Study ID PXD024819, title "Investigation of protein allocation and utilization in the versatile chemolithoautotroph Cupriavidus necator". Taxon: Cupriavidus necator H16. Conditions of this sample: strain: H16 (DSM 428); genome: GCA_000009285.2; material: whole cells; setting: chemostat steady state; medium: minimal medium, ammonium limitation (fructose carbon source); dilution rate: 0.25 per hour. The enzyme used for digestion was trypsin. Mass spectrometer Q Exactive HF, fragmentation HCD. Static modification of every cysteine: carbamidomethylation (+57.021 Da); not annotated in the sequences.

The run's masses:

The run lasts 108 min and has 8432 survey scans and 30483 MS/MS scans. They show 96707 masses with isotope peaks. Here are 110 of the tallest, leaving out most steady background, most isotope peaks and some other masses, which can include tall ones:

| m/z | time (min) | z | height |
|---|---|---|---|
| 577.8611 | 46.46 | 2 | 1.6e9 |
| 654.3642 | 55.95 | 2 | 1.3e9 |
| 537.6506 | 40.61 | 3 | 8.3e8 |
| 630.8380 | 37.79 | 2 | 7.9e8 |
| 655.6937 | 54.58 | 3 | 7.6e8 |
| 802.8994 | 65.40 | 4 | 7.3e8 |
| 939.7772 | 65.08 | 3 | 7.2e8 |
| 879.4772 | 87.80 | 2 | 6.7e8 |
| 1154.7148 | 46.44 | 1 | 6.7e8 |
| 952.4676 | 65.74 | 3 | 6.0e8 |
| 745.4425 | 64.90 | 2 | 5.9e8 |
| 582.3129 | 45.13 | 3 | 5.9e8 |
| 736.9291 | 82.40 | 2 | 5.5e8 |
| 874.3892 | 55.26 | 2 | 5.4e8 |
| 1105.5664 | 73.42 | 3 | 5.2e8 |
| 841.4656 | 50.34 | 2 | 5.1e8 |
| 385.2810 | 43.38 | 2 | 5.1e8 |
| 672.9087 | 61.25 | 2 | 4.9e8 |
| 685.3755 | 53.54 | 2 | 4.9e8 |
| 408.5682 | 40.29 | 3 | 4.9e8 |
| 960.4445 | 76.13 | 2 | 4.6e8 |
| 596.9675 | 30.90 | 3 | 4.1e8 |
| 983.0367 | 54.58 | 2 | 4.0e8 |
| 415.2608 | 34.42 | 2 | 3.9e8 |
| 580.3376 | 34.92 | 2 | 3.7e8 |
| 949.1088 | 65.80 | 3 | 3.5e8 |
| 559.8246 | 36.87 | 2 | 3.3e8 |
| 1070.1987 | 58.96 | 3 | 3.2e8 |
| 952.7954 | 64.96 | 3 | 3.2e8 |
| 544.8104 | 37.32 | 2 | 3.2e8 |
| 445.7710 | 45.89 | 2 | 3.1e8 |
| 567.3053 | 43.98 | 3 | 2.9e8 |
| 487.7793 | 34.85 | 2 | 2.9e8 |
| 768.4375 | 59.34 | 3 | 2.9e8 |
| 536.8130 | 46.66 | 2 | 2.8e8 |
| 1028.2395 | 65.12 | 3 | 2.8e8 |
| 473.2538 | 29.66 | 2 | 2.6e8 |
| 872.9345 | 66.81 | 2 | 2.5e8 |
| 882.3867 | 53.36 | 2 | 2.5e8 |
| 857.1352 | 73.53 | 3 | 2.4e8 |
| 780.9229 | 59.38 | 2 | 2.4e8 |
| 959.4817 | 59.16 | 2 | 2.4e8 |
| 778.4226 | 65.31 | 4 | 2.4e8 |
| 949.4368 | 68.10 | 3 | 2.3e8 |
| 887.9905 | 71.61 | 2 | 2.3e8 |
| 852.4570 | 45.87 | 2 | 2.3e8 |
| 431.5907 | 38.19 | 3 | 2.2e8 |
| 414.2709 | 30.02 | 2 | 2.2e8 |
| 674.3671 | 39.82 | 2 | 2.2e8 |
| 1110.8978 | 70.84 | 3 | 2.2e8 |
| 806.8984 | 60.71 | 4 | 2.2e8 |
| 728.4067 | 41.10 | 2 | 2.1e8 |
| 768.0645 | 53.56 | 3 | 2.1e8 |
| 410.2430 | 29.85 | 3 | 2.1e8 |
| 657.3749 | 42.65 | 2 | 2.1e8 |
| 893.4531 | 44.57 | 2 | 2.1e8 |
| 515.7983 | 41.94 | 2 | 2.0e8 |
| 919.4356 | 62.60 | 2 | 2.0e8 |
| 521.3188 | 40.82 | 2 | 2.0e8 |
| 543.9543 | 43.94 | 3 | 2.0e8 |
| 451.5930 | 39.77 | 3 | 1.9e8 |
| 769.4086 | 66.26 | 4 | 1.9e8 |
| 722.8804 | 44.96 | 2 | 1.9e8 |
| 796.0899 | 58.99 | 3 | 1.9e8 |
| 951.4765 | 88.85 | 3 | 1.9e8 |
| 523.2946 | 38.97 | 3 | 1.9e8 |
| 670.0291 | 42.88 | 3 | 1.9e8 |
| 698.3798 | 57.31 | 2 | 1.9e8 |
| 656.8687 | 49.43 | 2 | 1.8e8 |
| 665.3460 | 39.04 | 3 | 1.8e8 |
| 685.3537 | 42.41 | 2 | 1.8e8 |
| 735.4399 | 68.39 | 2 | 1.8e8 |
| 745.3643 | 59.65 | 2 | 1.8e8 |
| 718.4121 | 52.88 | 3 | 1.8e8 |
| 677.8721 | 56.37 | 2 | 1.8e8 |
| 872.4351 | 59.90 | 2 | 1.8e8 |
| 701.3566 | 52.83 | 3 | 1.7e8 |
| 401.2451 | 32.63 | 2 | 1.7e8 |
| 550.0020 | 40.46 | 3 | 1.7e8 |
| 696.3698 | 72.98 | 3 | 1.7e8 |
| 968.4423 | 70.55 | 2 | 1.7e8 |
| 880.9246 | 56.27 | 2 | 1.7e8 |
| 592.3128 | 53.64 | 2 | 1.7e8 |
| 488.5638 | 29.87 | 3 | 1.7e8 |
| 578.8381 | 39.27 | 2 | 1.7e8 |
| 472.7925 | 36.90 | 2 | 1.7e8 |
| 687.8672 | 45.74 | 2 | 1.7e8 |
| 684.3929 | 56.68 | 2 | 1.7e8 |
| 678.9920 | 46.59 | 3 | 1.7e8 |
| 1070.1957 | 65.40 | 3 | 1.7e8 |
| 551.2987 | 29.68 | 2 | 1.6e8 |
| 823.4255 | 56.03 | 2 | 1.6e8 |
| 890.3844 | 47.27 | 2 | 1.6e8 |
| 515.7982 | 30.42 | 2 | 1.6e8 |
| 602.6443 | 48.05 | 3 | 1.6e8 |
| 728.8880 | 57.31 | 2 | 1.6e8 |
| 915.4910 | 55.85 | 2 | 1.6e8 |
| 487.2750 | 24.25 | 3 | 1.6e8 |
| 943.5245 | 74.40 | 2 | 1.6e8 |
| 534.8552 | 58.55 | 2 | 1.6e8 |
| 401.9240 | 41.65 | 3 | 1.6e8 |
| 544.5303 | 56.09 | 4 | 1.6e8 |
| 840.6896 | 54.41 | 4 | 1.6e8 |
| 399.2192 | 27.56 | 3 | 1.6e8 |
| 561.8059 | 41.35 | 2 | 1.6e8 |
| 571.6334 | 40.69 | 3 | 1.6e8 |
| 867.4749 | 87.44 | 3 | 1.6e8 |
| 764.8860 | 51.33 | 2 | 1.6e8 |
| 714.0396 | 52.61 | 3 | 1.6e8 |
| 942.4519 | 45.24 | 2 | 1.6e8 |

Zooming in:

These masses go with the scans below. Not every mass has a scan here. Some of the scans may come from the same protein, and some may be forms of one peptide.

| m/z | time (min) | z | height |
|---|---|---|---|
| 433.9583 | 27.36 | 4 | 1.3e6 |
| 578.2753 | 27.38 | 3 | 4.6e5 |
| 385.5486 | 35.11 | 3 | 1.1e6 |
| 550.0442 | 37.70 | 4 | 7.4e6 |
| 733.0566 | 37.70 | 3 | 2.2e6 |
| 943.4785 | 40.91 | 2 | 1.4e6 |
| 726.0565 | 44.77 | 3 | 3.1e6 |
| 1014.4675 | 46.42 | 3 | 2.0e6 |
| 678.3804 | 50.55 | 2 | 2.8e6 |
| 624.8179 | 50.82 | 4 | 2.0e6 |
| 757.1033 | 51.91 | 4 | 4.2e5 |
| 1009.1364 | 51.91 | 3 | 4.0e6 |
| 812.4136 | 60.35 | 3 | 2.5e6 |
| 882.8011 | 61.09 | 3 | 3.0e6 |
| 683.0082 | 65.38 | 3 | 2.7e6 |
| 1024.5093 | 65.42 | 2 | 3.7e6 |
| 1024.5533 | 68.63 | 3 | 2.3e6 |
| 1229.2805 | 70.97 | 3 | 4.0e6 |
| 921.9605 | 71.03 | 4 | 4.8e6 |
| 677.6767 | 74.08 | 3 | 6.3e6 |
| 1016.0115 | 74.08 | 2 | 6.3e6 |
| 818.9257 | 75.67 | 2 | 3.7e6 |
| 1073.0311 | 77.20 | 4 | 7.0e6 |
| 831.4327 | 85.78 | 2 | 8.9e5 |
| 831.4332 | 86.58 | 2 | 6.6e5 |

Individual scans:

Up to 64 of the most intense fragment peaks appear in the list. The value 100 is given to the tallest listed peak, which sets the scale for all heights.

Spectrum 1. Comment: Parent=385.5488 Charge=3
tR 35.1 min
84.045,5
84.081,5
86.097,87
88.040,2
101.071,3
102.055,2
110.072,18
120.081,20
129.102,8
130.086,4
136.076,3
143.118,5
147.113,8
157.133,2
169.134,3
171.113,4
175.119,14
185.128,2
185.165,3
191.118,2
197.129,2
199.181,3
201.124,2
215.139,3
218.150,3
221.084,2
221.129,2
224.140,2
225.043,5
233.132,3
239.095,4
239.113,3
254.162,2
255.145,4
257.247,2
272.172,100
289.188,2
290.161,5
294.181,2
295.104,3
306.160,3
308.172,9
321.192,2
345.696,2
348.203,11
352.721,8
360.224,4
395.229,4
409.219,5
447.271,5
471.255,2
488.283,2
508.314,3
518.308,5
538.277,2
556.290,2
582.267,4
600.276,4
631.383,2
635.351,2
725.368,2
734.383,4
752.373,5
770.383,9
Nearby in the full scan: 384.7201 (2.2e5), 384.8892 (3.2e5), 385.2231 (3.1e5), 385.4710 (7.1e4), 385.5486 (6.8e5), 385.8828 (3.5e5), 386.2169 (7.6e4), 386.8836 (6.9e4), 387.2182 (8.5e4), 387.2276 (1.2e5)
ID: IGLHTFVDPR (prob. 0.90)
Protein: Acetate CoA-transferase YdiF (pct, Q0K874)
Assignments: 272.172 y2; 86.097 imm. L/I; 120.081 imm. F; 110.072 imm. H; 175.119 y1; 308.172 y5-H2O^2+; 409.219 int(GLHT); 143.118 a2; 171.113 b2; 255.145 y2-NH3; 734.383 y6; 239.113 int(HT); 88.040 imm. D; 254.162 y2-H2O

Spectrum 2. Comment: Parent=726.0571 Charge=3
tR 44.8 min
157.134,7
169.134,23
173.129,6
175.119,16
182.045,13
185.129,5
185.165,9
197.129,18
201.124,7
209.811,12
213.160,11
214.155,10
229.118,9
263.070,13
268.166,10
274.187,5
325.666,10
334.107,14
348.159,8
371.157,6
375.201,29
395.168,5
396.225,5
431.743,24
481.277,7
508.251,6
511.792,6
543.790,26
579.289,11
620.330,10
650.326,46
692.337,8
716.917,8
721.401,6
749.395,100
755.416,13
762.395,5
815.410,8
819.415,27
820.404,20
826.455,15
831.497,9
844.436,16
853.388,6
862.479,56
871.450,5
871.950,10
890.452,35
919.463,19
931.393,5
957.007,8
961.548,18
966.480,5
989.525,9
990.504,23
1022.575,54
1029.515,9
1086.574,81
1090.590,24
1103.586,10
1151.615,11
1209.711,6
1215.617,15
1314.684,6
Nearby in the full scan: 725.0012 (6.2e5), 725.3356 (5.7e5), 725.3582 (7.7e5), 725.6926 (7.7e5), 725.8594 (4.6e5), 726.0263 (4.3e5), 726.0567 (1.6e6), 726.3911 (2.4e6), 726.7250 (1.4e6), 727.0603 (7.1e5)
ID: HAGEIAAVIVEPVAGNM[Oxidation]NLVR (prob. 0.99)
Protein: Glutamate-1-semialdehyde 2,1-aminomutase (hemL, Q0KDN9)
Assignments: 749.395 b8; 1086.574 y10; 862.479 b9; 1022.575 y10-CH4SO; 650.326 b7; 890.452 y8; 375.201 b8^2+; 819.415 y7; 543.790 y10^2+; 1090.590 b11; 431.743 b9^2+; 169.134 int(PV-CO); 961.548 b10; 197.129 int(PV); 175.119 y1; 1215.617 y11; 826.455 y8-CH4SO; 755.416 y14-NH3^2+; 213.160 int(VI); 579.289 b6; 1151.615 y11-CH4SO; 268.166 int(PVA); 325.666 b7^2+; 229.118 int(VE); 989.525 y9; 185.165 int(VI-CO); 481.277 b10^2+; 201.124 int(VE-CO); 157.134 int(IA-CO); 508.251 b5; 721.401 a8; 1314.684 y12; 511.792 y10-CH4SO^2+; 185.129 int(IA); 762.395 y6; 395.168 b4; 274.187 y2

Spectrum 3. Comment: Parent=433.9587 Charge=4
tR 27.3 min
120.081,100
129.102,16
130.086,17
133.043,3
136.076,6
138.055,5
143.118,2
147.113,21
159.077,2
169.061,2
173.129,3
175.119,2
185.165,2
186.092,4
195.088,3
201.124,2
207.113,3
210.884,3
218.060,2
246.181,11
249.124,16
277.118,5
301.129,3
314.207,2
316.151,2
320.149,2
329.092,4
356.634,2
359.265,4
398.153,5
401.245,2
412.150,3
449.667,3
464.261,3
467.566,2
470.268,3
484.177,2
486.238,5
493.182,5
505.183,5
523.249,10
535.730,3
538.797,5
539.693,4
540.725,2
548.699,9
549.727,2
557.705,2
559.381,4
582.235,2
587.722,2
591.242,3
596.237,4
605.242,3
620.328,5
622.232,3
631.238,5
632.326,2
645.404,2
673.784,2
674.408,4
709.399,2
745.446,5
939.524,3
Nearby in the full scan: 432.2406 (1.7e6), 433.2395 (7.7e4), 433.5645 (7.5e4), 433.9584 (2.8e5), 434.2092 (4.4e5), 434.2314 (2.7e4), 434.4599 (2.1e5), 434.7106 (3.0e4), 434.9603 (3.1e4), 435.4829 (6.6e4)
ID: FEGCYHGHADSLLVK (prob. 0.99)
Protein: Glutamate-1-semialdehyde 2,1-aminomutase (hemL, Q0KDN9)
Assignments: 120.081 imm. F; 147.113 y1; 130.086 y1-NH3; 249.124 a2; 129.102 y1-H2O; 246.181 y2; 136.076 imm. Y; 538.797 y10^2+; 620.328 y11^2+; 486.238 y13^3+; 631.238 b11^2+; 745.446 y7; 277.118 b2; 674.408 y6; 559.381 y5; 359.265 y3; 133.043 imm. C(cam); 470.268 y9^2+; 173.129 int(SL-CO); 622.232 b11-H2O^2+; 301.129 int(YH); 195.088 int(HG); 939.524 y9; 218.060 int(GC); 587.722 b10^2+; 201.124 int(SL); 314.207 int(SLL); 316.151 int(DSL)

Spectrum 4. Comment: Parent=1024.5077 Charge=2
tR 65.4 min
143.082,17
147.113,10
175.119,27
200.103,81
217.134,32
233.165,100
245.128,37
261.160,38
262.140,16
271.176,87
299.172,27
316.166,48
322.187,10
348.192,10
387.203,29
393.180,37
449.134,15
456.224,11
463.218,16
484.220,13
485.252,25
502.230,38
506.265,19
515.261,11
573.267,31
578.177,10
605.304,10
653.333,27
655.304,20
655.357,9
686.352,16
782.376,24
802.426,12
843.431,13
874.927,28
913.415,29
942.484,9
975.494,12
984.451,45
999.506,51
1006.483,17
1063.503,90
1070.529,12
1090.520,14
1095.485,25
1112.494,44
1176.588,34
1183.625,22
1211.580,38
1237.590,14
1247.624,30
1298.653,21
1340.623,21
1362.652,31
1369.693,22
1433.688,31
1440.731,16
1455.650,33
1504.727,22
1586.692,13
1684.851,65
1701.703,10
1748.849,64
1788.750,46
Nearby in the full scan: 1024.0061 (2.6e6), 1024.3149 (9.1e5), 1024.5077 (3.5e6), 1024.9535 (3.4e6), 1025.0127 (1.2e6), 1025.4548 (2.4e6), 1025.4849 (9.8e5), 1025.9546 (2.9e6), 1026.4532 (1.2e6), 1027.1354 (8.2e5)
ID: AAGVPFAADAIGGM[Oxidation]FGIYFR with an M+1 precursor (prob. 0.99)
Protein: Glutamate-1-semialdehyde 2,1-aminomutase (hemL, Q0KDN9)
Assignments: 1063.503 y9; 271.176 a4; 200.103 b3; 1684.851 y16-CH4SO; 1748.849 y16; 999.506 y9-CH4SO; 316.166 int(PFA); 502.230 int(PFAAD); 1176.588 y10; 573.267 int(PFAADA); 1433.688 y13; 1362.652 y12; 1247.624 y11; 387.203 int(PFAA); 874.927 y16^2+; 299.172 b4; 175.119 y1; 485.252 y3; 782.376 b9-H2O; 1183.625 y11-CH4SO; 1504.727 y14; 1369.693 y13-CH4SO; 1298.653 y12-CH4SO; 1006.483 y8; 143.082 b2; 1440.731 y14-CH4SO; 802.426 y6; 322.187 y2; 655.357 y5; 942.484 y8-CH4SO

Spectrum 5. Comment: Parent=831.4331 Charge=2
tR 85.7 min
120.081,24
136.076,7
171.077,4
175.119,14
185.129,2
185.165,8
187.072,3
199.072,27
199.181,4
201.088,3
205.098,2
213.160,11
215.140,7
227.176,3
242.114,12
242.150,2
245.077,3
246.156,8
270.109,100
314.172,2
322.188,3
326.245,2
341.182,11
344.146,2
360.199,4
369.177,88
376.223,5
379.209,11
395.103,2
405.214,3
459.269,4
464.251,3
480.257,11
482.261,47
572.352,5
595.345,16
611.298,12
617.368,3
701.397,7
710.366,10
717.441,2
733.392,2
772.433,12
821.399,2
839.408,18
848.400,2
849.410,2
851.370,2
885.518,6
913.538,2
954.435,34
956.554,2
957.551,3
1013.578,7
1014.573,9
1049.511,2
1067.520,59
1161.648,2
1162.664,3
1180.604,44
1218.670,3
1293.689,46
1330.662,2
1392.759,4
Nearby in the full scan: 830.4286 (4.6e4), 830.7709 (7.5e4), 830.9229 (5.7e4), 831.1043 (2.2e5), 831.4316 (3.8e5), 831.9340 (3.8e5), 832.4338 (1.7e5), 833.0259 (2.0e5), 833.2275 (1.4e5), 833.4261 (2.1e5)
ID: [Delta:H(2)C(2)]-DGAVLILDEVMTGFR (prob. 0.90)
Protein: Glutamate-1-semialdehyde 2,1-aminomutase (hemL, Q0KDN9)
Assignments: 270.109 b3; 369.177 b4; 1067.520 y9; 482.261 b5; 1293.689 y11; 1180.604 y10; 954.435 y8; 199.072 b2; 120.081 imm. F; 839.408 y7; 595.345 b6; 175.119 y1; 611.298 y5; 242.114 a3; 480.257 y4; 341.182 a4; 213.160 int(VL); 379.209 y3; 710.366 y6; 185.165 int(VL-CO); 199.181 int(LI-CO); 1392.759 y12; 171.077 a2; 227.176 int(LI); 464.251 b5-H2O; 245.077 int(DE); 322.188 y2; 344.146 int(DEV); 205.098 int(GF); 326.245 int(VLI); 1049.511 y9-H2O; 821.399 y7-H2O

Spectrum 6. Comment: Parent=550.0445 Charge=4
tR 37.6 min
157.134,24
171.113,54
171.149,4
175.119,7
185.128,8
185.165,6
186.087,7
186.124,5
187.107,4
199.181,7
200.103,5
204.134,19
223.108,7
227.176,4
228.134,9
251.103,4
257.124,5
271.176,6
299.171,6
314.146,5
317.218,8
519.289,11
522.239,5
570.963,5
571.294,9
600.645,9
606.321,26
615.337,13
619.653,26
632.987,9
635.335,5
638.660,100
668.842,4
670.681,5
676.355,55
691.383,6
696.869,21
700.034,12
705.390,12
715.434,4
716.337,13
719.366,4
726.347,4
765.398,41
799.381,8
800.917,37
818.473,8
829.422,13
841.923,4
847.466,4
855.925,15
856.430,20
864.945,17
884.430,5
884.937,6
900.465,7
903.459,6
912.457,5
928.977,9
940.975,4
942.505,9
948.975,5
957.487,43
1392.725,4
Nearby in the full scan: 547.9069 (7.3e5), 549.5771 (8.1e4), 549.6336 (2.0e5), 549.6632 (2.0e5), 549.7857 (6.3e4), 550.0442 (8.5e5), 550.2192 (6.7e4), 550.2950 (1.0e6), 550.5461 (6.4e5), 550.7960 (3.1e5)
ID: VALGGAQAHYGIRPDLTCLGK (prob. 0.99)
Protein: Glutamate-1-semialdehyde 2,1-aminomutase (hemL, Q0KDN9)
Assignments: 638.660 y18^3+; 676.355 y19^3+; 171.113 b2; 957.487 y18^2+; 765.398 y13^2+; 800.917 y14^2+; 619.653 y17^3+; 157.134 int(AL-CO); 696.869 y12^2+; 856.430 y15-NH3^2+; 204.134 y2; 864.945 y15^2+; 615.337 y11^2+; 700.034 y20^3+; 600.645 y16^3+; 228.134 int(LGG); 928.977 y17^2+; 185.128 int(AL); 317.218 y3; 186.087 int(GGA); 900.465 y16^2+; 903.459 y8; 691.383 y6; 299.171 int(ALGG); 186.124 y2-H2O; 948.975 y18-NH3^2+; 200.103 int(AQ); 314.146 int(GGAQ); 257.124 int(GAQ); 940.975 b18^2+; 1392.725 y12; 187.107 y2-NH3
Probably mixed in: KWDSQAILVSGTVSR (3+), giving 175.119 y1; 519.289 y5; 606.321 y6; 705.390 y7; 716.337 b6; 818.473 y8; 829.422 b7; 942.505 b8

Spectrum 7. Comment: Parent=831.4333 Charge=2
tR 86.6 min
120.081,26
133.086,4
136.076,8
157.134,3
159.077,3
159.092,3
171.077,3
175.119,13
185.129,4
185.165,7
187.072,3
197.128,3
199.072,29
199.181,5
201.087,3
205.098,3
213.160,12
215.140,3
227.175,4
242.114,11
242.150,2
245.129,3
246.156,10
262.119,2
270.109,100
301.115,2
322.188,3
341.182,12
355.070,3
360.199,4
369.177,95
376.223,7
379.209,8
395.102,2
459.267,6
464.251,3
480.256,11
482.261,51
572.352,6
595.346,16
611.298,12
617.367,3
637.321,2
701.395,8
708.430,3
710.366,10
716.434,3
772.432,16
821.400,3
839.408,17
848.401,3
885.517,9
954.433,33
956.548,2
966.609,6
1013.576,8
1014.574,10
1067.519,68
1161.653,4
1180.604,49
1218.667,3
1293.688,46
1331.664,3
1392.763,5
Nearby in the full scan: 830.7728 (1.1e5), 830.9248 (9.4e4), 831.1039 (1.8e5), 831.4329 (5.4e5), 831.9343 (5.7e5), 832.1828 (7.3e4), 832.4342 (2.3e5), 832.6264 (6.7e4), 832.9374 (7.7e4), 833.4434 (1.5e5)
Same precursor as scan 5. Shared peaks include scan 5's y5, y6, y7, y8, y9, y10, y11 and y12.
ID: [Delta:H(2)C(2)]-DGAVLILDEVMTGFR (prob. 0.90)
Protein: Glutamate-1-semialdehyde 2,1-aminomutase (hemL, Q0KDN9)
Assignments: 270.109 b3; 369.177 b4; 1067.519 y9; 482.261 b5; 1180.604 y10; 1293.688 y11; 954.433 y8; 199.072 b2; 120.081 imm. F; 839.408 y7; 595.346 b6; 175.119 y1; 341.182 a4; 611.298 y5; 213.160 int(VL); 242.114 a3; 480.256 y4; 710.366 y6; 379.209 y3; 185.165 int(VL-CO); 199.181 int(LI-CO); 1392.763 y12; 227.175 int(LI); 205.098 int(GF); 464.251 b5-H2O; 322.188 y2; 708.430 b7; 171.077 a2; 821.400 y7-H2O; 159.077 int(TG)

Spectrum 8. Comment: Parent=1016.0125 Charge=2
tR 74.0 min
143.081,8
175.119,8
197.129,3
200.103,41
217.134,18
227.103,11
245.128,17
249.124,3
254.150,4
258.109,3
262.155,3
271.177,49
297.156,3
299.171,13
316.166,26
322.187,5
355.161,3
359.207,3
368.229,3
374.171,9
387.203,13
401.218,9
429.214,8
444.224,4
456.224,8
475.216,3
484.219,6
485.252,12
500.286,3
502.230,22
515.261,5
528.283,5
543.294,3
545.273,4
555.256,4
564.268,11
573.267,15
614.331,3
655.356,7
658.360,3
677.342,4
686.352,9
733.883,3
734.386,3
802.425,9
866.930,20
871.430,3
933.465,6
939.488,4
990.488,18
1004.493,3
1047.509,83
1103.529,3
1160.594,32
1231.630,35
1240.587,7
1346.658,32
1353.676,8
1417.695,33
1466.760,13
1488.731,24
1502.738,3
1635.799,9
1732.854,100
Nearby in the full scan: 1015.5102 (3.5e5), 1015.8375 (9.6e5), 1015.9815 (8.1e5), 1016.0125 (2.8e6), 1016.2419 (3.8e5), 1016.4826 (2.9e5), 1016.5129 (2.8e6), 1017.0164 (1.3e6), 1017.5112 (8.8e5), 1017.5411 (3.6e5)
ID: AAGVPFAADAIGGMFGIYFR (prob. 0.99)
Protein: Glutamate-1-semialdehyde 2,1-aminomutase (hemL, Q0KDN9)
Assignments: 1732.854 y16; 1047.509 y9; 271.177 a4; 200.103 b3; 1231.630 y11; 1417.695 y13; 1160.594 y10; 1346.658 y12; 316.166 int(PFA); 1488.731 y14; 502.230 int(PFAAD); 866.930 y16^2+; 217.134 int(PF-CO); 990.488 y8; 245.128 int(PF); 573.267 int(PFAADA); 387.203 int(PFAA); 299.171 b4; 485.252 y3; 401.218 int(GVPF); 1635.799 y15; 802.425 y6; 175.119 y1; 143.081 b2; 655.356 y5; 933.465 y7; 322.187 y2; 254.150 int(GVP); 543.294 b6; 614.331 b7; 197.129 int(VP); 258.109 int(AAD); 871.430 b10

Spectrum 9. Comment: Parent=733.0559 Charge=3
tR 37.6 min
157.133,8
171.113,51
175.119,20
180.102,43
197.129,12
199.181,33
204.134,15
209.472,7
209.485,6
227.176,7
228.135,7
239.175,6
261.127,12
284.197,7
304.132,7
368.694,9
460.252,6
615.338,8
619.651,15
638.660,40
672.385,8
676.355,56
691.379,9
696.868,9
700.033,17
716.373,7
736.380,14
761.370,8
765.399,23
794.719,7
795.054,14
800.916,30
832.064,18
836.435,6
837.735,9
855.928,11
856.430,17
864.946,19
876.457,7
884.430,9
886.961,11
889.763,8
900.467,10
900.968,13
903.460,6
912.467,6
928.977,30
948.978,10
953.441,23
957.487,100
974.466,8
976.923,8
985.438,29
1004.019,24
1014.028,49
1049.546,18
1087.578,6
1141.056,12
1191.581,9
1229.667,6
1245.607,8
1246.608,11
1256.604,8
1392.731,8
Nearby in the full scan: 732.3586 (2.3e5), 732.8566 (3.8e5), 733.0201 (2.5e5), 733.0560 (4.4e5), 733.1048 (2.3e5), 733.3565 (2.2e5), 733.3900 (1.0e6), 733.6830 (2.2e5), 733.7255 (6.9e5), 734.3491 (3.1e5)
Same neutral mass as scan 6, at another charge and at about the same time. Shared peaks include scan 6's y14^2+, y15^2+, y16^2+, y17^2+, y18^2+, y18^3+, y19^3+ and y20^3+.
ID: VALGGAQAHYGIRPDLTCLGK (prob. 0.99)
Protein: Glutamate-1-semialdehyde 2,1-aminomutase (hemL, Q0KDN9)
Assignments: 957.487 y18^2+; 676.355 y19^3+; 171.113 b2; 1014.028 y19^2+; 638.660 y18^3+; 928.977 y17^2+; 800.916 y14^2+; 765.399 y13^2+; 864.946 y15^2+; 1049.546 y20^2+; 700.033 y20^3+; 856.430 y15-NH3^2+; 204.134 y2; 900.968 y16^2+ M+1; 900.467 y16^2+; 948.978 y18-NH3^2+; 696.868 y12^2+; 691.379 y6; 1392.731 y12; 615.338 y11^2+; 284.197 b3; 228.135 int(LGG); 903.460 y8; 1229.667 y11

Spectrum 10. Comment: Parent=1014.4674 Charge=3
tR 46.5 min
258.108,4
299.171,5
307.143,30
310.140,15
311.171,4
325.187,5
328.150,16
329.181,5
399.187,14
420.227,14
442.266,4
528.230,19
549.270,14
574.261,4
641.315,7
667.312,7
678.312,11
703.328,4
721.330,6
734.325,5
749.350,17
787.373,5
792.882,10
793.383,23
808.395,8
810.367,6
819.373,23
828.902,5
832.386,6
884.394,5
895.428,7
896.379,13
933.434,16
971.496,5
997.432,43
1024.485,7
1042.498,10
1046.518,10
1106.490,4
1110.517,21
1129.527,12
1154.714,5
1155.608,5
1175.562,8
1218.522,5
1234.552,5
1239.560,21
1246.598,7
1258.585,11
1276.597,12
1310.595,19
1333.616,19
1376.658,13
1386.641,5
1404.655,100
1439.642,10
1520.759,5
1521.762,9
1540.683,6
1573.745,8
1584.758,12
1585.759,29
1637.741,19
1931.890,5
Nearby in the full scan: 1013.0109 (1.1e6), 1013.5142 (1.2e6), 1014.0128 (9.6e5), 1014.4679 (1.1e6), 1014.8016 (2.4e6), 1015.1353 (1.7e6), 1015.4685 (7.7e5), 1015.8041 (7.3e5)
ID: AVQETAAHSFSFGAPTEAEITM[Oxidation]AEEICK (prob. 0.99)
Protein: Glutamate-1-semialdehyde 2,1-aminomutase (hemL, Q0KDN9)
Assignments: 1404.655 b14; 997.432 y8; 307.143 y2; 819.373 y14^2+; 1110.517 y9; 1239.560 y10; 528.230 int(PTEAE); 1333.616 b13; 1637.741 y14; 1310.595 y11; 749.350 y6; 933.434 y8-CH4SO; 328.150 int(PTE); 310.140 int(PTE-H2O); 549.270 y4; 399.187 int(APTE); 420.227 y3; 896.379 y7; 1376.658 a14; 1584.758 b16-H2O; 1276.597 b12; 1129.527 b11; 678.312 y5; 1258.585 b12-H2O; 1046.518 y9-CH4SO; 1042.498 b10; 792.882 b16-H2O^2+; 1439.642 y12; 808.395 b8; 1573.745 y14-CH4SO; 1175.562 y10-CH4SO; 641.315 int(PTEAEI); 1246.598 y11-CH4SO; 895.428 b9; 1024.485 b10-H2O; 667.312 b13^2+; 810.367 y14-H2O^2+; 832.386 y7-CH4SO; 1540.683 y13; 1386.641 b14-H2O; 299.171 b3; 787.373 y14-CH4SO^2+; 1931.890 b19; 258.108 int(QE)

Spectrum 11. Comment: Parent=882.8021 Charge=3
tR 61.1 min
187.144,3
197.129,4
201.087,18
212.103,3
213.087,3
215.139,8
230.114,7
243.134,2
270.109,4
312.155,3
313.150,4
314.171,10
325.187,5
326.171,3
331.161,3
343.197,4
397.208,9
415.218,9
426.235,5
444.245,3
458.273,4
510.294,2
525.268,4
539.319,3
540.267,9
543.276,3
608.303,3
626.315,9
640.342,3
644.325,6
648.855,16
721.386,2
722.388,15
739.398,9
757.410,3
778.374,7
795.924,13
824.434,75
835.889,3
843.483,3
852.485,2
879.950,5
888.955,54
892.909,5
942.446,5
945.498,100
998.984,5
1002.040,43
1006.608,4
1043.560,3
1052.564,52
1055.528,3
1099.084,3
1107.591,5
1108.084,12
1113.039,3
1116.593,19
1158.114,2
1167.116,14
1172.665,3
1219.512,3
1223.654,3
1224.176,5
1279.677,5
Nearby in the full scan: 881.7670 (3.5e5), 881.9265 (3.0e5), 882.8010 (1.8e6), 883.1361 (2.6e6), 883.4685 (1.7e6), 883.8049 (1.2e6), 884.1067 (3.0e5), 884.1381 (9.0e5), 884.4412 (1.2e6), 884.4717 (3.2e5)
ID: AELTQTILEGFFPQVEASARPVSR (prob. 0.99)
Protein: Hsp70 family protein (H16_A1624, Q0KB65)
Assignments: 945.498 y17^2+; 824.434 y15^2+; 888.955 y16^2+; 1052.564 y19^2+; 1002.040 y18^2+; 1116.593 y20^2+; 201.087 b2; 648.855 y12^2+; 722.388 y13^2+; 1167.116 y21^2+; 795.924 y14^2+; 1108.084 y20-NH3^2+; 314.171 b3; 739.398 b7-H2O; 626.315 b6-H2O; 415.218 b4; 397.208 b4-H2O; 215.139 int(LT); 230.114 int(TQ); 644.325 b6; 1279.677 y12-NH3; 879.950 y16-H2O^2+; 325.187 int(PQV); 1107.591 y20-H2O^2+; 313.150 int(TQT-H2O); 343.197 int(LTQ); 525.268 b5-H2O; 197.129 int(PV); 458.273 y4; 1043.560 y19-H2O^2+; 212.103 int(TQ-H2O); 331.161 int(TQT); 757.410 b7; 843.483 y8; 1223.654 y22^2+; 187.144 int(LT-CO); 543.276 b5; 640.342 y12-NH3^2+; 444.245 int(LTQT); 852.485 b8-H2O; 1158.114 y21-H2O^2+; 243.134 int(EL)

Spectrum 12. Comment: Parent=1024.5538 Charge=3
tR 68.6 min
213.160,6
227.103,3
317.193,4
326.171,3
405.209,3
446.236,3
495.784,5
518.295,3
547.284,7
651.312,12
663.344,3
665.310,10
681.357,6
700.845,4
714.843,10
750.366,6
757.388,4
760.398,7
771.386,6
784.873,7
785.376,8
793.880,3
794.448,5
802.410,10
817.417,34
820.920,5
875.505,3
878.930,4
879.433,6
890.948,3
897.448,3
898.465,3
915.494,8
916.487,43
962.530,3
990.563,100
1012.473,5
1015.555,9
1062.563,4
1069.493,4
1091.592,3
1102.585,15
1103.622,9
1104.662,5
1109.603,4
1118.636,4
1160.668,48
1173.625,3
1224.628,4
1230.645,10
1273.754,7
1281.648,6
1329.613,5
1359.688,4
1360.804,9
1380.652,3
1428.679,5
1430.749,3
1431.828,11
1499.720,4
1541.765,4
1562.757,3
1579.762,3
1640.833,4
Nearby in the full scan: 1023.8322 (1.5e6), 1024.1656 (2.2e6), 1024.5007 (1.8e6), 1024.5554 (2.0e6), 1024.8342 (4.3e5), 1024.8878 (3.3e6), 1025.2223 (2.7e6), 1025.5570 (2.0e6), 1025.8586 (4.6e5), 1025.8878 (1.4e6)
ID: IVPEVSHLSFN[Deamidated]GPYVASLGIPVLYITER (prob. 0.99)
Protein: Acetate CoA-transferase YdiF (pct, Q0K874)
Assignments: 990.563 y8; 1160.668 y10; 1431.828 y13; 1273.754 y11; 1281.648 b12; 771.386 b14^2+; 681.357 y5; 213.160 b2; 495.784 y8^2+; 794.448 y6; 820.920 b15^2+; 1541.765 b14; 1224.628 b11; 1109.603 b10; 1640.833 b15; 663.344 y5-H2O; 326.171 int(VPE); 227.103 int(PE); 1091.592 b10-H2O; 962.530 b9; 518.295 y4; 405.209 y3; 890.948 b17-H2O^2+; 875.505 b8

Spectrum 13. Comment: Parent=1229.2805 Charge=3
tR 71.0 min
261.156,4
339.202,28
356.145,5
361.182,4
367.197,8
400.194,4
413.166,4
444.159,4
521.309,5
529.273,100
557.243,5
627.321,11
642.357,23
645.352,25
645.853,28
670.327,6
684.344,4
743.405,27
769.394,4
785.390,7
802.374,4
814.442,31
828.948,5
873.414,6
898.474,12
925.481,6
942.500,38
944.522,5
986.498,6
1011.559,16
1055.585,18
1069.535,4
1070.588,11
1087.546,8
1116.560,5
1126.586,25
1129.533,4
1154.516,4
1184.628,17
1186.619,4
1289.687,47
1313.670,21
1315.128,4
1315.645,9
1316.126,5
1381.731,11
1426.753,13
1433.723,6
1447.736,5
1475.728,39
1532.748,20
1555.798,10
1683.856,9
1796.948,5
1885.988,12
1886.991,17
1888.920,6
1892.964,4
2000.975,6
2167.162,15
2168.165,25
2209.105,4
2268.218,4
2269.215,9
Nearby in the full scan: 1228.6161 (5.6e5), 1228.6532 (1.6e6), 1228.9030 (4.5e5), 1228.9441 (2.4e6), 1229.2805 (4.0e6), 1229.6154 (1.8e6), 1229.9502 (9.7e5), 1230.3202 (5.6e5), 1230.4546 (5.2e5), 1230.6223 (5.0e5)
ID: RQDQVGTLLDYWGPEELQELEEIQATLPAEGR with an M+2 precursor (prob. 0.99)
Protein: Hsp70 family protein (H16_A1624, Q0KB65)
Assignments: 529.273 y5; 1475.728 b12; 942.500 y9; 814.442 y8; 743.405 y7; 1126.586 b10; 642.357 y6; 1313.670 y12; 1532.748 b13; 1055.585 y10; 1184.628 y11; 1011.559 b9; 1426.753 y13; 898.474 b8; 627.321 b5; 1555.798 y14; 1683.856 y15; 785.390 b7; 925.481 y9-NH3; 2000.975 b17; 1447.736 a12; 356.145 int(PEE); 1796.948 y16; 400.194 b3; 1129.533 b19^2+; 769.394 y14-H2O^2+; 413.166 int(GPEE); 2209.105 y20; 361.182 y3; 1315.128 b22^2+; 684.344 b6

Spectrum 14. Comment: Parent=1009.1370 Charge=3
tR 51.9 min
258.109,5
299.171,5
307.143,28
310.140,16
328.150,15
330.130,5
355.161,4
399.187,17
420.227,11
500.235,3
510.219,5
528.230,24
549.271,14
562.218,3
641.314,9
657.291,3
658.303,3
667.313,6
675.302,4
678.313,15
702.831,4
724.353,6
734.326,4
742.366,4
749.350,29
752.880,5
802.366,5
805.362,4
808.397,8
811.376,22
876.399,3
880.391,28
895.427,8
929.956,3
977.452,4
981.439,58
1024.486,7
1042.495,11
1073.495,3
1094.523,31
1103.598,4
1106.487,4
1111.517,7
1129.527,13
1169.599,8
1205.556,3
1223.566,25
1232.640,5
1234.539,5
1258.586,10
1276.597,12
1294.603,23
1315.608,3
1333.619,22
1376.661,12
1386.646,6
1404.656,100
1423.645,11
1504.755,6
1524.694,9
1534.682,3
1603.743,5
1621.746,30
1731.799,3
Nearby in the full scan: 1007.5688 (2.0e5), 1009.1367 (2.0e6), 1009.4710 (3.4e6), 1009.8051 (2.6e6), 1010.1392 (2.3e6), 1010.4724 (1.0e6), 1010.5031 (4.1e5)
Relative to scan 10, this peptide measures about 15.99 Da lighter. Shared peaks include that scan's b13, b13^2+, b14, y2, y3, y4, y5 and y6. Moved by the same mass: that scan's y7 to 880.391, y8 to 981.439, y9 to 1094.523, y10 to 1223.566, y11 to 1294.603.
ID: AVQETAAHSFSFGAPTEAEITMAEEICK (prob. 0.99)
Protein: Glutamate-1-semialdehyde 2,1-aminomutase (hemL, Q0KDN9)
Assignments: 1404.656 b14; 981.439 y8; 1094.523 y9; 1621.746 y14; 749.350 y6; 307.143 y2; 880.391 y7; 1223.566 y10; 528.230 int(PTEAE); 1294.603 y11; 811.376 y14^2+; 1333.619 b13; 399.187 int(APTE); 310.140 int(PTE-H2O); 328.150 int(PTE); 678.313 y5; 549.271 y4; 1129.527 b11; 1276.597 b12; 1376.661 a14; 1042.495 b10; 420.227 y3; 1423.645 y12; 1258.586 b12-H2O; 1524.694 y13; 641.314 int(PTEAEI); 808.397 b8; 895.427 b9; 1111.517 b11-H2O; 1024.486 b10-H2O; 667.313 b13^2+; 1386.646 b14-H2O; 1603.743 y14-H2O; 299.171 b3; 258.109 int(QE); 802.366 y14-H2O^2+; 330.130 int(EAE); 702.831 b14^2+; 1315.608 b13-H2O; 658.303 b13-H2O^2+; 1731.799 b17; 1205.556 y10-H2O

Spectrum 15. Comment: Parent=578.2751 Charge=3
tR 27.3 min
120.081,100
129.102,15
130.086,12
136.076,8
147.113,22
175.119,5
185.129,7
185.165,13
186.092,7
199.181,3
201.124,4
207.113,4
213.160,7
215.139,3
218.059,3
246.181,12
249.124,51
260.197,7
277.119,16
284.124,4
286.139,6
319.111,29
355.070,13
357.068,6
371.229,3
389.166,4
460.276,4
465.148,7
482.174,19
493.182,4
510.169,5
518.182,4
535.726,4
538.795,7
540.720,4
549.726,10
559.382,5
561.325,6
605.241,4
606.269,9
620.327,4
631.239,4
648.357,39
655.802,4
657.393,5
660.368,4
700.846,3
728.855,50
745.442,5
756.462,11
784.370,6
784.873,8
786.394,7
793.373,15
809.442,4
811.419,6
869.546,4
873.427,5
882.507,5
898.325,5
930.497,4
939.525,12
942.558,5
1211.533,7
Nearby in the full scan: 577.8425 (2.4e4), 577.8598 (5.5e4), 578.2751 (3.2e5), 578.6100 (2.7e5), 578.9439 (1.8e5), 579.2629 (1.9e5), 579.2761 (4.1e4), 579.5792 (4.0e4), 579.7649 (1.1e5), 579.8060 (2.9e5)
The same neutral mass as scan 3, in a different charge state and at about the same time. The peaks in common include that scan's b11^2+, y1, y2, y5, y7, y9, y10^2+ and y11^2+.
ID: FEGCYHGHADSLLVK (prob. 0.99)
Protein: Glutamate-1-semialdehyde 2,1-aminomutase (hemL, Q0KDN9)
Assignments: 120.081 imm. F; 249.124 a2; 728.855 y13^2+; 147.113 y1; 277.119 b2; 129.102 y1-H2O; 793.373 y14^2+; 185.165 int(LV-CO); 246.181 y2; 130.086 y1-NH3; 939.525 y9; 136.076 imm. Y; 784.873 y14-H2O^2+ M+1; 538.795 y10^2+; 213.160 int(LV); 784.370 y14-H2O^2+; 745.442 y7; 559.382 y5; 882.507 y8; 510.169 int(EGCY); 518.182 int(GCYH); 201.124 int(SL); 620.327 y11^2+; 631.239 b11^2+; 218.059 int(GC)

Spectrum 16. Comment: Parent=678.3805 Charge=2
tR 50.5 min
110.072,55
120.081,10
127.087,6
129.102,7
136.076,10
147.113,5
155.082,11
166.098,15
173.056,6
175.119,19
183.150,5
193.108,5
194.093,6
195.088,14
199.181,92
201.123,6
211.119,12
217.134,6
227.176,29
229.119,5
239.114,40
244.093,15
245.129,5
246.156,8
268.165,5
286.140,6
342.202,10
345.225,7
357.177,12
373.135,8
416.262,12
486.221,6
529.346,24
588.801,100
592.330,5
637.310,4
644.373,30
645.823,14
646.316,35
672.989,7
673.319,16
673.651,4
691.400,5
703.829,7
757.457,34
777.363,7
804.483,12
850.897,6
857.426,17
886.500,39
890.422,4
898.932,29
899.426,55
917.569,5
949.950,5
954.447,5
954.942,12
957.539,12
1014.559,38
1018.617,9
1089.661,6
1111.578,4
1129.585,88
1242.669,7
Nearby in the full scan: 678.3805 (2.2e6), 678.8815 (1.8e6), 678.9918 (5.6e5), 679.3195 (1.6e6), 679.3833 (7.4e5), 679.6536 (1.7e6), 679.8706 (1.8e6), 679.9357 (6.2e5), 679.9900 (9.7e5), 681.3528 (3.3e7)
ID: LLDGAELDLAVAR (prob. 0.99)
Protein: Hsp70 family protein (H16_A1624, Q0KB65)
Assignments: 199.181 a2; 1129.585 y11; 886.500 y8; 1014.559 y10; 757.457 y7; 644.373 y6; 227.176 b2; 529.346 y5; 175.119 y1; 244.093 int(DGA); 957.539 y9; 357.177 int(LDGA); 416.262 y4; 342.202 b3; 246.156 y2; 373.135 int(DGAE); 1242.669 y12; 345.225 y3; 201.123 int(LD-CO); 173.056 int(DG); 286.140 int(LDG); 229.119 int(LD); 1111.578 y11-H2O
Probably mixed in: GPIATILVSSGTLK (2+), giving 147.113 y1; 155.082 b2; 268.165 b3; 592.330 y6; 691.400 y7; 804.483 y8; 917.569 y9; 1018.617 y10

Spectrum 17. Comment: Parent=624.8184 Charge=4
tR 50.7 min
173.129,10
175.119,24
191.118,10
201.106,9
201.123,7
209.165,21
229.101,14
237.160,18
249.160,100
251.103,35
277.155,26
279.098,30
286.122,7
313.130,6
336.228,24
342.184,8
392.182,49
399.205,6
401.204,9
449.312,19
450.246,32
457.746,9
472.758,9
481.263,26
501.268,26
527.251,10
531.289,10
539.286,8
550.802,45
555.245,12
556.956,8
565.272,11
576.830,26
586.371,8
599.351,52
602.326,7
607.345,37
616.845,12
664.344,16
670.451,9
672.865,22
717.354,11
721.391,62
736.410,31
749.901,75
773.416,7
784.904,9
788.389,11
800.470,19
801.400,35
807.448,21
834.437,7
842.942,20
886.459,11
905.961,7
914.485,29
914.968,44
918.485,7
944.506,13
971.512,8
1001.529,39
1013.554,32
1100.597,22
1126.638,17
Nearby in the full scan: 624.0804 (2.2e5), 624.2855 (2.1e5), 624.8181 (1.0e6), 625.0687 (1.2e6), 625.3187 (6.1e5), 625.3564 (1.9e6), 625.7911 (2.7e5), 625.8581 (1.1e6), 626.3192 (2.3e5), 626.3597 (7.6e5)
ID: YIDYIGSWGPMIVGHAHPEVVR (prob. 0.99)
Protein: Glutamate-1-semialdehyde 2,1-aminomutase (hemL, Q0KDN9)
Assignments: 249.160 a2; 749.901 y14^2+; 721.391 y13^2+; 599.351 y5; 392.182 b3; 550.802 y10^2+; 914.968 y17^2+; 1001.529 y9; 607.345 y11^2+; 251.103 int(DY-CO); 736.410 y6; 279.098 int(DY); 481.263 y13^3+; 277.155 b2; 501.268 y9^2+; 175.119 y1; 1100.597 y10; 672.865 y12^2+; 807.448 y7; 842.942 y15^2+; 229.101 int(PM); 944.506 y8; 555.245 b4; 886.459 y16^2+; 527.251 a4; 472.758 y8^2+; 201.106 int(PM-CO); 342.184 int(PMI); 971.512 y18^2+; 286.122 int(GPM); 905.961 y17-H2O^2+; 399.205 int(GPMI)

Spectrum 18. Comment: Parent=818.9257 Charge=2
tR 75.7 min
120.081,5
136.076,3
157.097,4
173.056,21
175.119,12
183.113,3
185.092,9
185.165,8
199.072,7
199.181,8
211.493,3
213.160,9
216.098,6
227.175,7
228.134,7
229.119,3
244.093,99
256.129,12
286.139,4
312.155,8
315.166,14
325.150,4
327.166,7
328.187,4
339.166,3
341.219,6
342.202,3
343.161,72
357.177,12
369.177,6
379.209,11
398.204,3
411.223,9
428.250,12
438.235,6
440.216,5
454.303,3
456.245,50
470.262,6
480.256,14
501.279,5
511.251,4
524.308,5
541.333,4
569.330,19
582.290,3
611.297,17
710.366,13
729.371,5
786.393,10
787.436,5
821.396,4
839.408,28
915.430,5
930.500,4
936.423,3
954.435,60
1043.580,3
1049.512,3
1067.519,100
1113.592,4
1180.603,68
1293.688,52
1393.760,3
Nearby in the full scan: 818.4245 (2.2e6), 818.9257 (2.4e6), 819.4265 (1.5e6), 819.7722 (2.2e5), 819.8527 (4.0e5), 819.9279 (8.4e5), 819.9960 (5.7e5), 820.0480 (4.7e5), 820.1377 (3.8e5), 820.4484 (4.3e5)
ID: DGAVLILDEVMTGFR with an M+1 precursor (prob. 0.99)
Protein: Glutamate-1-semialdehyde 2,1-aminomutase (hemL, Q0KDN9)
Assignments: 1067.519 y9; 244.093 b3; 343.161 b4; 1180.603 y10; 954.435 y8; 1293.688 y11; 456.245 b5; 839.408 y7; 173.056 b2; 569.330 b6; 611.297 y5; 480.256 y4; 315.166 a4; 710.366 y6; 428.250 a5; 175.119 y1; 379.209 y3; 213.160 int(VL); 199.181 int(LI-CO); 185.165 int(VL-CO); 227.175 int(LI); 228.134 int(GAV); 438.235 b5-H2O; 216.098 a3; 341.219 int(GAVL); 120.081 imm. F; 541.333 a6; 325.150 b4-H2O; 821.396 y7-H2O; 342.202 int(ILD); 582.290 y10-NH3^2+; 1049.512 y9-H2O; 229.119 int(LD); 936.423 y8-H2O

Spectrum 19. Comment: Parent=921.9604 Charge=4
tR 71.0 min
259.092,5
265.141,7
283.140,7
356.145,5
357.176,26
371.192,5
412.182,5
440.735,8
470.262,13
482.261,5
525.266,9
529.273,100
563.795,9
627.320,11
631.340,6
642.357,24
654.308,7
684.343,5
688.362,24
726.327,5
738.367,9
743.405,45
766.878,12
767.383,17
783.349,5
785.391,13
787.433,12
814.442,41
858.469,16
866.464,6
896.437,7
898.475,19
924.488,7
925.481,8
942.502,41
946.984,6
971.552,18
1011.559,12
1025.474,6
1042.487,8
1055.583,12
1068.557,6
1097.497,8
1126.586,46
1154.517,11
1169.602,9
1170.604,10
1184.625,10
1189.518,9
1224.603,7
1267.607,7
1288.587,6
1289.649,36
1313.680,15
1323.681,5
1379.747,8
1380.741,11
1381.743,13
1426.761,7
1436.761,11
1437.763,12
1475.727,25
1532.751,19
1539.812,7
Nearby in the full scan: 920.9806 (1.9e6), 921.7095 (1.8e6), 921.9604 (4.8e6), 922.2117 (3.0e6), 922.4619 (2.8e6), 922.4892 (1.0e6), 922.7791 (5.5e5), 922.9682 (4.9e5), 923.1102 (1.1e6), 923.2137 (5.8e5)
ID: RQDQVGTLLDYWGPEELQELEEIQATLPAEGR with an M+1 precursor (prob. 0.99)
Protein: Hsp70 family protein (H16_A1624, Q0KB65)
Assignments: 529.273 y5; 1126.586 b10; 743.405 y7; 814.442 y8; 942.502 y9; 1289.649 b11; 1475.727 b12; 642.357 y6; 1532.751 b13; 898.475 b8; 767.383 b7-H2O; 1313.680 y12; 785.391 b7; 766.878 b13^2+; 1011.559 b9; 1055.583 y10; 627.320 b5; 1184.625 y11; 738.367 b12^2+; 563.795 b10^2+; 925.481 y9-NH3; 440.735 b8-H2O^2+; 1426.761 y13; 265.141 y5^2+; 924.488 y9-H2O; 259.092 int(EE); 726.327 int(PEELQE); 356.145 int(PEE); 371.192 int(ELQ); 684.343 b6

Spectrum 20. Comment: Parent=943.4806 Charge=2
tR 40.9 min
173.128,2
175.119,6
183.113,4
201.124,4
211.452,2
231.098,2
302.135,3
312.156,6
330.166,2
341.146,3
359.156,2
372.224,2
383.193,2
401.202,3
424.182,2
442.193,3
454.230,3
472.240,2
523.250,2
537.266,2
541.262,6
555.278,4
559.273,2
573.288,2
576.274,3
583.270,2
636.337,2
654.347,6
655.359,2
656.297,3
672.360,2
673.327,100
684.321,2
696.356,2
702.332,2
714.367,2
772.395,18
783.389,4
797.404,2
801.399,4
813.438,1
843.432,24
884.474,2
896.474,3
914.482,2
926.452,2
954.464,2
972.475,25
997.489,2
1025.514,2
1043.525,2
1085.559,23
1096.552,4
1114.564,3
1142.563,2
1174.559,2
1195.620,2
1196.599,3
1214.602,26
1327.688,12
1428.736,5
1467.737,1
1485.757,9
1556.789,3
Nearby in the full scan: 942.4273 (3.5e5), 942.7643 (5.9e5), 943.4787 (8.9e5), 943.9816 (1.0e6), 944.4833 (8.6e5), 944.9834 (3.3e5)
ID: VTEAGTLELEAVPGGSAER (prob. 0.99)
Protein: Hsp70 family protein (H16_A1624, Q0KB65)
Assignments: 673.327 y7; 1214.602 y12; 972.475 y10; 843.432 y9; 1085.559 y11; 772.395 y8; 1327.688 y13; 1485.757 y15; 654.347 b7-H2O; 541.262 b6-H2O; 312.156 b3-H2O; 175.119 y1; 1428.736 y14; 783.389 b8-H2O; 801.399 b8; 201.124 b2; 1096.552 b11-H2O; 183.113 b2-H2O; 1196.599 y12-H2O; 896.474 b9-H2O; 302.135 int(TEA); 401.202 b4; 1556.789 y16; 1114.564 b11; 656.297 y7-NH3; 576.274 y6; 1043.525 b10; 672.360 b7; 330.166 b3; 1025.514 b10-H2O; 173.128 a2; 914.482 b9; 359.156 int(TEAG); 559.273 b6; 383.193 b4-H2O; 1195.620 b12-H2O; 954.464 y10-H2O; 231.098 int(TE); 1467.737 y15-H2O

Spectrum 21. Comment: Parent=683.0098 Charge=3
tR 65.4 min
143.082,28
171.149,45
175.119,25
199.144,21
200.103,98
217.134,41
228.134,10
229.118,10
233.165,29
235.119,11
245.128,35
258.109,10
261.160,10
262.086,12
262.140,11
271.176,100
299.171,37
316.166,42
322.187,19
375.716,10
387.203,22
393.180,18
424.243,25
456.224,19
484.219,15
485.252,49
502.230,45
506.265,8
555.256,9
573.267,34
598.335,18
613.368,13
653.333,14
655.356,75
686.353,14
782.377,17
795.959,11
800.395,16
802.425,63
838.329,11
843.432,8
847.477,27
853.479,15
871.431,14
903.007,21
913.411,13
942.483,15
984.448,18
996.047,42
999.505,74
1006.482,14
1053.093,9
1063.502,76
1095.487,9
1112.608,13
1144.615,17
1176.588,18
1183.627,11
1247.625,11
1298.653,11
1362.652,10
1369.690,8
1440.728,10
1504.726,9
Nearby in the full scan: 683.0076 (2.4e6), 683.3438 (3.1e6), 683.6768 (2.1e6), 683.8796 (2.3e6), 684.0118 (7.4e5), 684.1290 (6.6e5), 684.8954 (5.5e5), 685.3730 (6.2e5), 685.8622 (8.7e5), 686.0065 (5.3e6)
Relative to scan 8, the neutral mass is about 16.00 Da heavier. Recurring here: scan 8's b3, b4, b10, y1, y2, y3, y5 and y6. Moved by the same mass: scan 8's y8 to 1006.482, y9 to 1063.502, y10 to 1176.588, y11 to 1247.625, y12 to 1362.652.
ID: AAGVPFAADAIGGM[Oxidation]FGIYFR (prob. 0.99)
Protein: Glutamate-1-semialdehyde 2,1-aminomutase (hemL, Q0KDN9)
Assignments: 271.176 a4; 200.103 b3; 1063.502 y9; 655.356 y5; 999.505 y9-CH4SO; 802.425 y6; 485.252 y3; 502.230 int(PFAAD); 316.166 int(PFA); 299.171 b4; 573.267 int(PFAADA); 143.082 b2; 175.119 y1; 387.203 int(PFAA); 322.187 y2; 598.335 y4; 1176.588 y10; 782.377 b9-H2O; 800.395 b9; 942.483 y8-CH4SO; 871.431 b10; 1006.482 y8; 262.086 int(GGM[Oxidation]); 1298.653 y12-CH4SO; 1247.625 y11; 1183.627 y11-CH4SO; 258.109 int(AAD); 1362.652 y12; 1440.728 y14-CH4SO; 228.134 int(AGV); 1504.726 y14; 1369.690 y13-CH4SO; 843.432 a10

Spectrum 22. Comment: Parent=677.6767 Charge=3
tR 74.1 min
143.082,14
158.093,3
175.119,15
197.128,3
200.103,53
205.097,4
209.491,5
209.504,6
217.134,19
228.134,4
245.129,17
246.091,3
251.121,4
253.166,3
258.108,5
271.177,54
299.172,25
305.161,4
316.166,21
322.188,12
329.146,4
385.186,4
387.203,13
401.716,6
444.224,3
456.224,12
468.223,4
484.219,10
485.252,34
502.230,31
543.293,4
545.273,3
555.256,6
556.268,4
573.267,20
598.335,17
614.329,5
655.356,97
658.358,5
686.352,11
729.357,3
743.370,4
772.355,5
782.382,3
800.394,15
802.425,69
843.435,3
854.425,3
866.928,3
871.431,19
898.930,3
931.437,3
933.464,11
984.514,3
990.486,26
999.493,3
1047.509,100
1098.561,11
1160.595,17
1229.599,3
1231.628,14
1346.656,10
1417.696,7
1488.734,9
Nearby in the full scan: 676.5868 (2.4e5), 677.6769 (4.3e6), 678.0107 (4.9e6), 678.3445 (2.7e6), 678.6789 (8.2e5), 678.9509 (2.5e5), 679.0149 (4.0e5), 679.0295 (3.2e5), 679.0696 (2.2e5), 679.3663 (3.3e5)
Same neutral mass as scan 8, at another charge and at about the same time. The peaks in common include that scan's y8, y9, y10, y11, y12, y13, y14 and y16^2+.
ID: AAGVPFAADAIGGMFGIYFR (prob. 0.99)
Protein: Glutamate-1-semialdehyde 2,1-aminomutase (hemL, Q0KDN9)
Assignments: 1047.509 y9; 655.356 y5; 802.425 y6; 271.177 a4; 200.103 b3; 485.252 y3; 502.230 int(PFAAD); 990.486 y8; 299.172 b4; 316.166 int(PFA); 573.267 int(PFAADA); 217.134 int(PF-CO); 871.431 b10; 598.335 y4; 245.129 int(PF); 1160.595 y10; 800.394 b9; 175.119 y1; 143.082 b2; 1231.628 y11; 387.203 int(PFAA); 322.188 y2; 1098.561 b13; 933.464 y7; 1346.656 y12; 1488.734 y14; 1417.696 y13; 401.716 y6^2+; 614.329 b7; 258.108 int(AAD); 228.134 int(AGV); 305.161 y2-NH3; 468.223 y3-NH3; 543.293 b6; 329.146 int(AADA); 205.097 int(FG); 843.435 a10; 782.382 b9-H2O; 984.514 b11; 246.091 int(GGM); 866.928 y16^2+; 197.128 int(VP); 1229.599 b14; 158.093 y1-NH3

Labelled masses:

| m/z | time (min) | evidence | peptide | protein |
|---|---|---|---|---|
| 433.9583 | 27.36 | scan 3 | FEGCYHGHADSLLVK | hemL |
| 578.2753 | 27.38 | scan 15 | FEGCYHGHADSLLVK | hemL |
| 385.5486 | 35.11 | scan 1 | IGLHTFVDPR | pct |
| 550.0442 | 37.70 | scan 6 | VALGGAQAHYGIRPDLTCLGK | hemL |
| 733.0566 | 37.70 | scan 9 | VALGGAQAHYGIRPDLTCLGK | hemL |
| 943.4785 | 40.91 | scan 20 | VTEAGTLELEAVPGGSAER | Hsp70 family protein (Q0KB65) |
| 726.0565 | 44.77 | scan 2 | HAGEIAAVIVEPVAGNM[Oxidation]NLVR | hemL |
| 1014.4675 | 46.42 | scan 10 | AVQETAAHSFSFGAPTEAEITM[Oxidation]AEEICK | hemL |
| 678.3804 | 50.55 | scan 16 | LLDGAELDLAVAR | Hsp70 family protein (Q0KB65) |
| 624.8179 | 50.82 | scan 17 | YIDYIGSWGPMIVGHAHPEVVR | hemL |
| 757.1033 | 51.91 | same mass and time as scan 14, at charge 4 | AVQETAAHSFSFGAPTEAEITMAEEICK | hemL |
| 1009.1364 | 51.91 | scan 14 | AVQETAAHSFSFGAPTEAEITMAEEICK | hemL |
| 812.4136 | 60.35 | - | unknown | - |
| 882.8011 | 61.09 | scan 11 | AELTQTILEGFFPQVEASARPVSR | Hsp70 family protein (Q0KB65) |
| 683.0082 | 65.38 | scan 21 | AAGVPFAADAIGGM[Oxidation]FGIYFR | hemL |
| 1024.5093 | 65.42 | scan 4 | AAGVPFAADAIGGM[Oxidation]FGIYFR with an M+1 precursor | hemL |
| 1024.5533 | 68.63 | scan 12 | IVPEVSHLSFN[Deamidated]GPYVASLGIPVLYITER | pct |
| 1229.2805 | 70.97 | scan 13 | RQDQVGTLLDYWGPEELQELEEIQATLPAEGR with an M+2 precursor | Hsp70 family protein (Q0KB65) |
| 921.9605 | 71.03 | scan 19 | RQDQVGTLLDYWGPEELQELEEIQATLPAEGR with an M+1 precursor | Hsp70 family protein (Q0KB65) |
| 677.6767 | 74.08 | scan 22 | AAGVPFAADAIGGMFGIYFR | hemL |
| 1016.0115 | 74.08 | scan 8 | AAGVPFAADAIGGMFGIYFR | hemL |
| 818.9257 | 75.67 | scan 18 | DGAVLILDEVMTGFR with an M+1 precursor | hemL |
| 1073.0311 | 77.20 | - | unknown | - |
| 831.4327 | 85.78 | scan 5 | [Delta:H(2)C(2)]-DGAVLILDEVMTGFR | hemL |
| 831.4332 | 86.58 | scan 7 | [Delta:H(2)C(2)]-DGAVLILDEVMTGFR | hemL |

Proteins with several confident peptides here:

- Scans 1 and 12: 2 peptides of Acetate CoA-transferase YdiF (pct, Q0K874). These scans cover residues 126-135 and 456-483 of its 542 residues.
- Scans 2, 3, 4, 5, 6, 7, 8, 9, 10, 14, 15, 17, 18, 21 and 22: 7 peptides of Glutamate-1-semialdehyde 2,1-aminomutase (hemL, Q0KDN9). These scans cover residues 52-101, 138-152, 199-219, 235-270 and 346-365 of its 430 residues.
- Scans 11, 13, 16, 19 and 20: 4 peptides of Hsp70 family protein (H16_A1624, Q0KB65). These scans cover residues 331-354, 443-455, 539-570 and 584-602 of its 615 residues.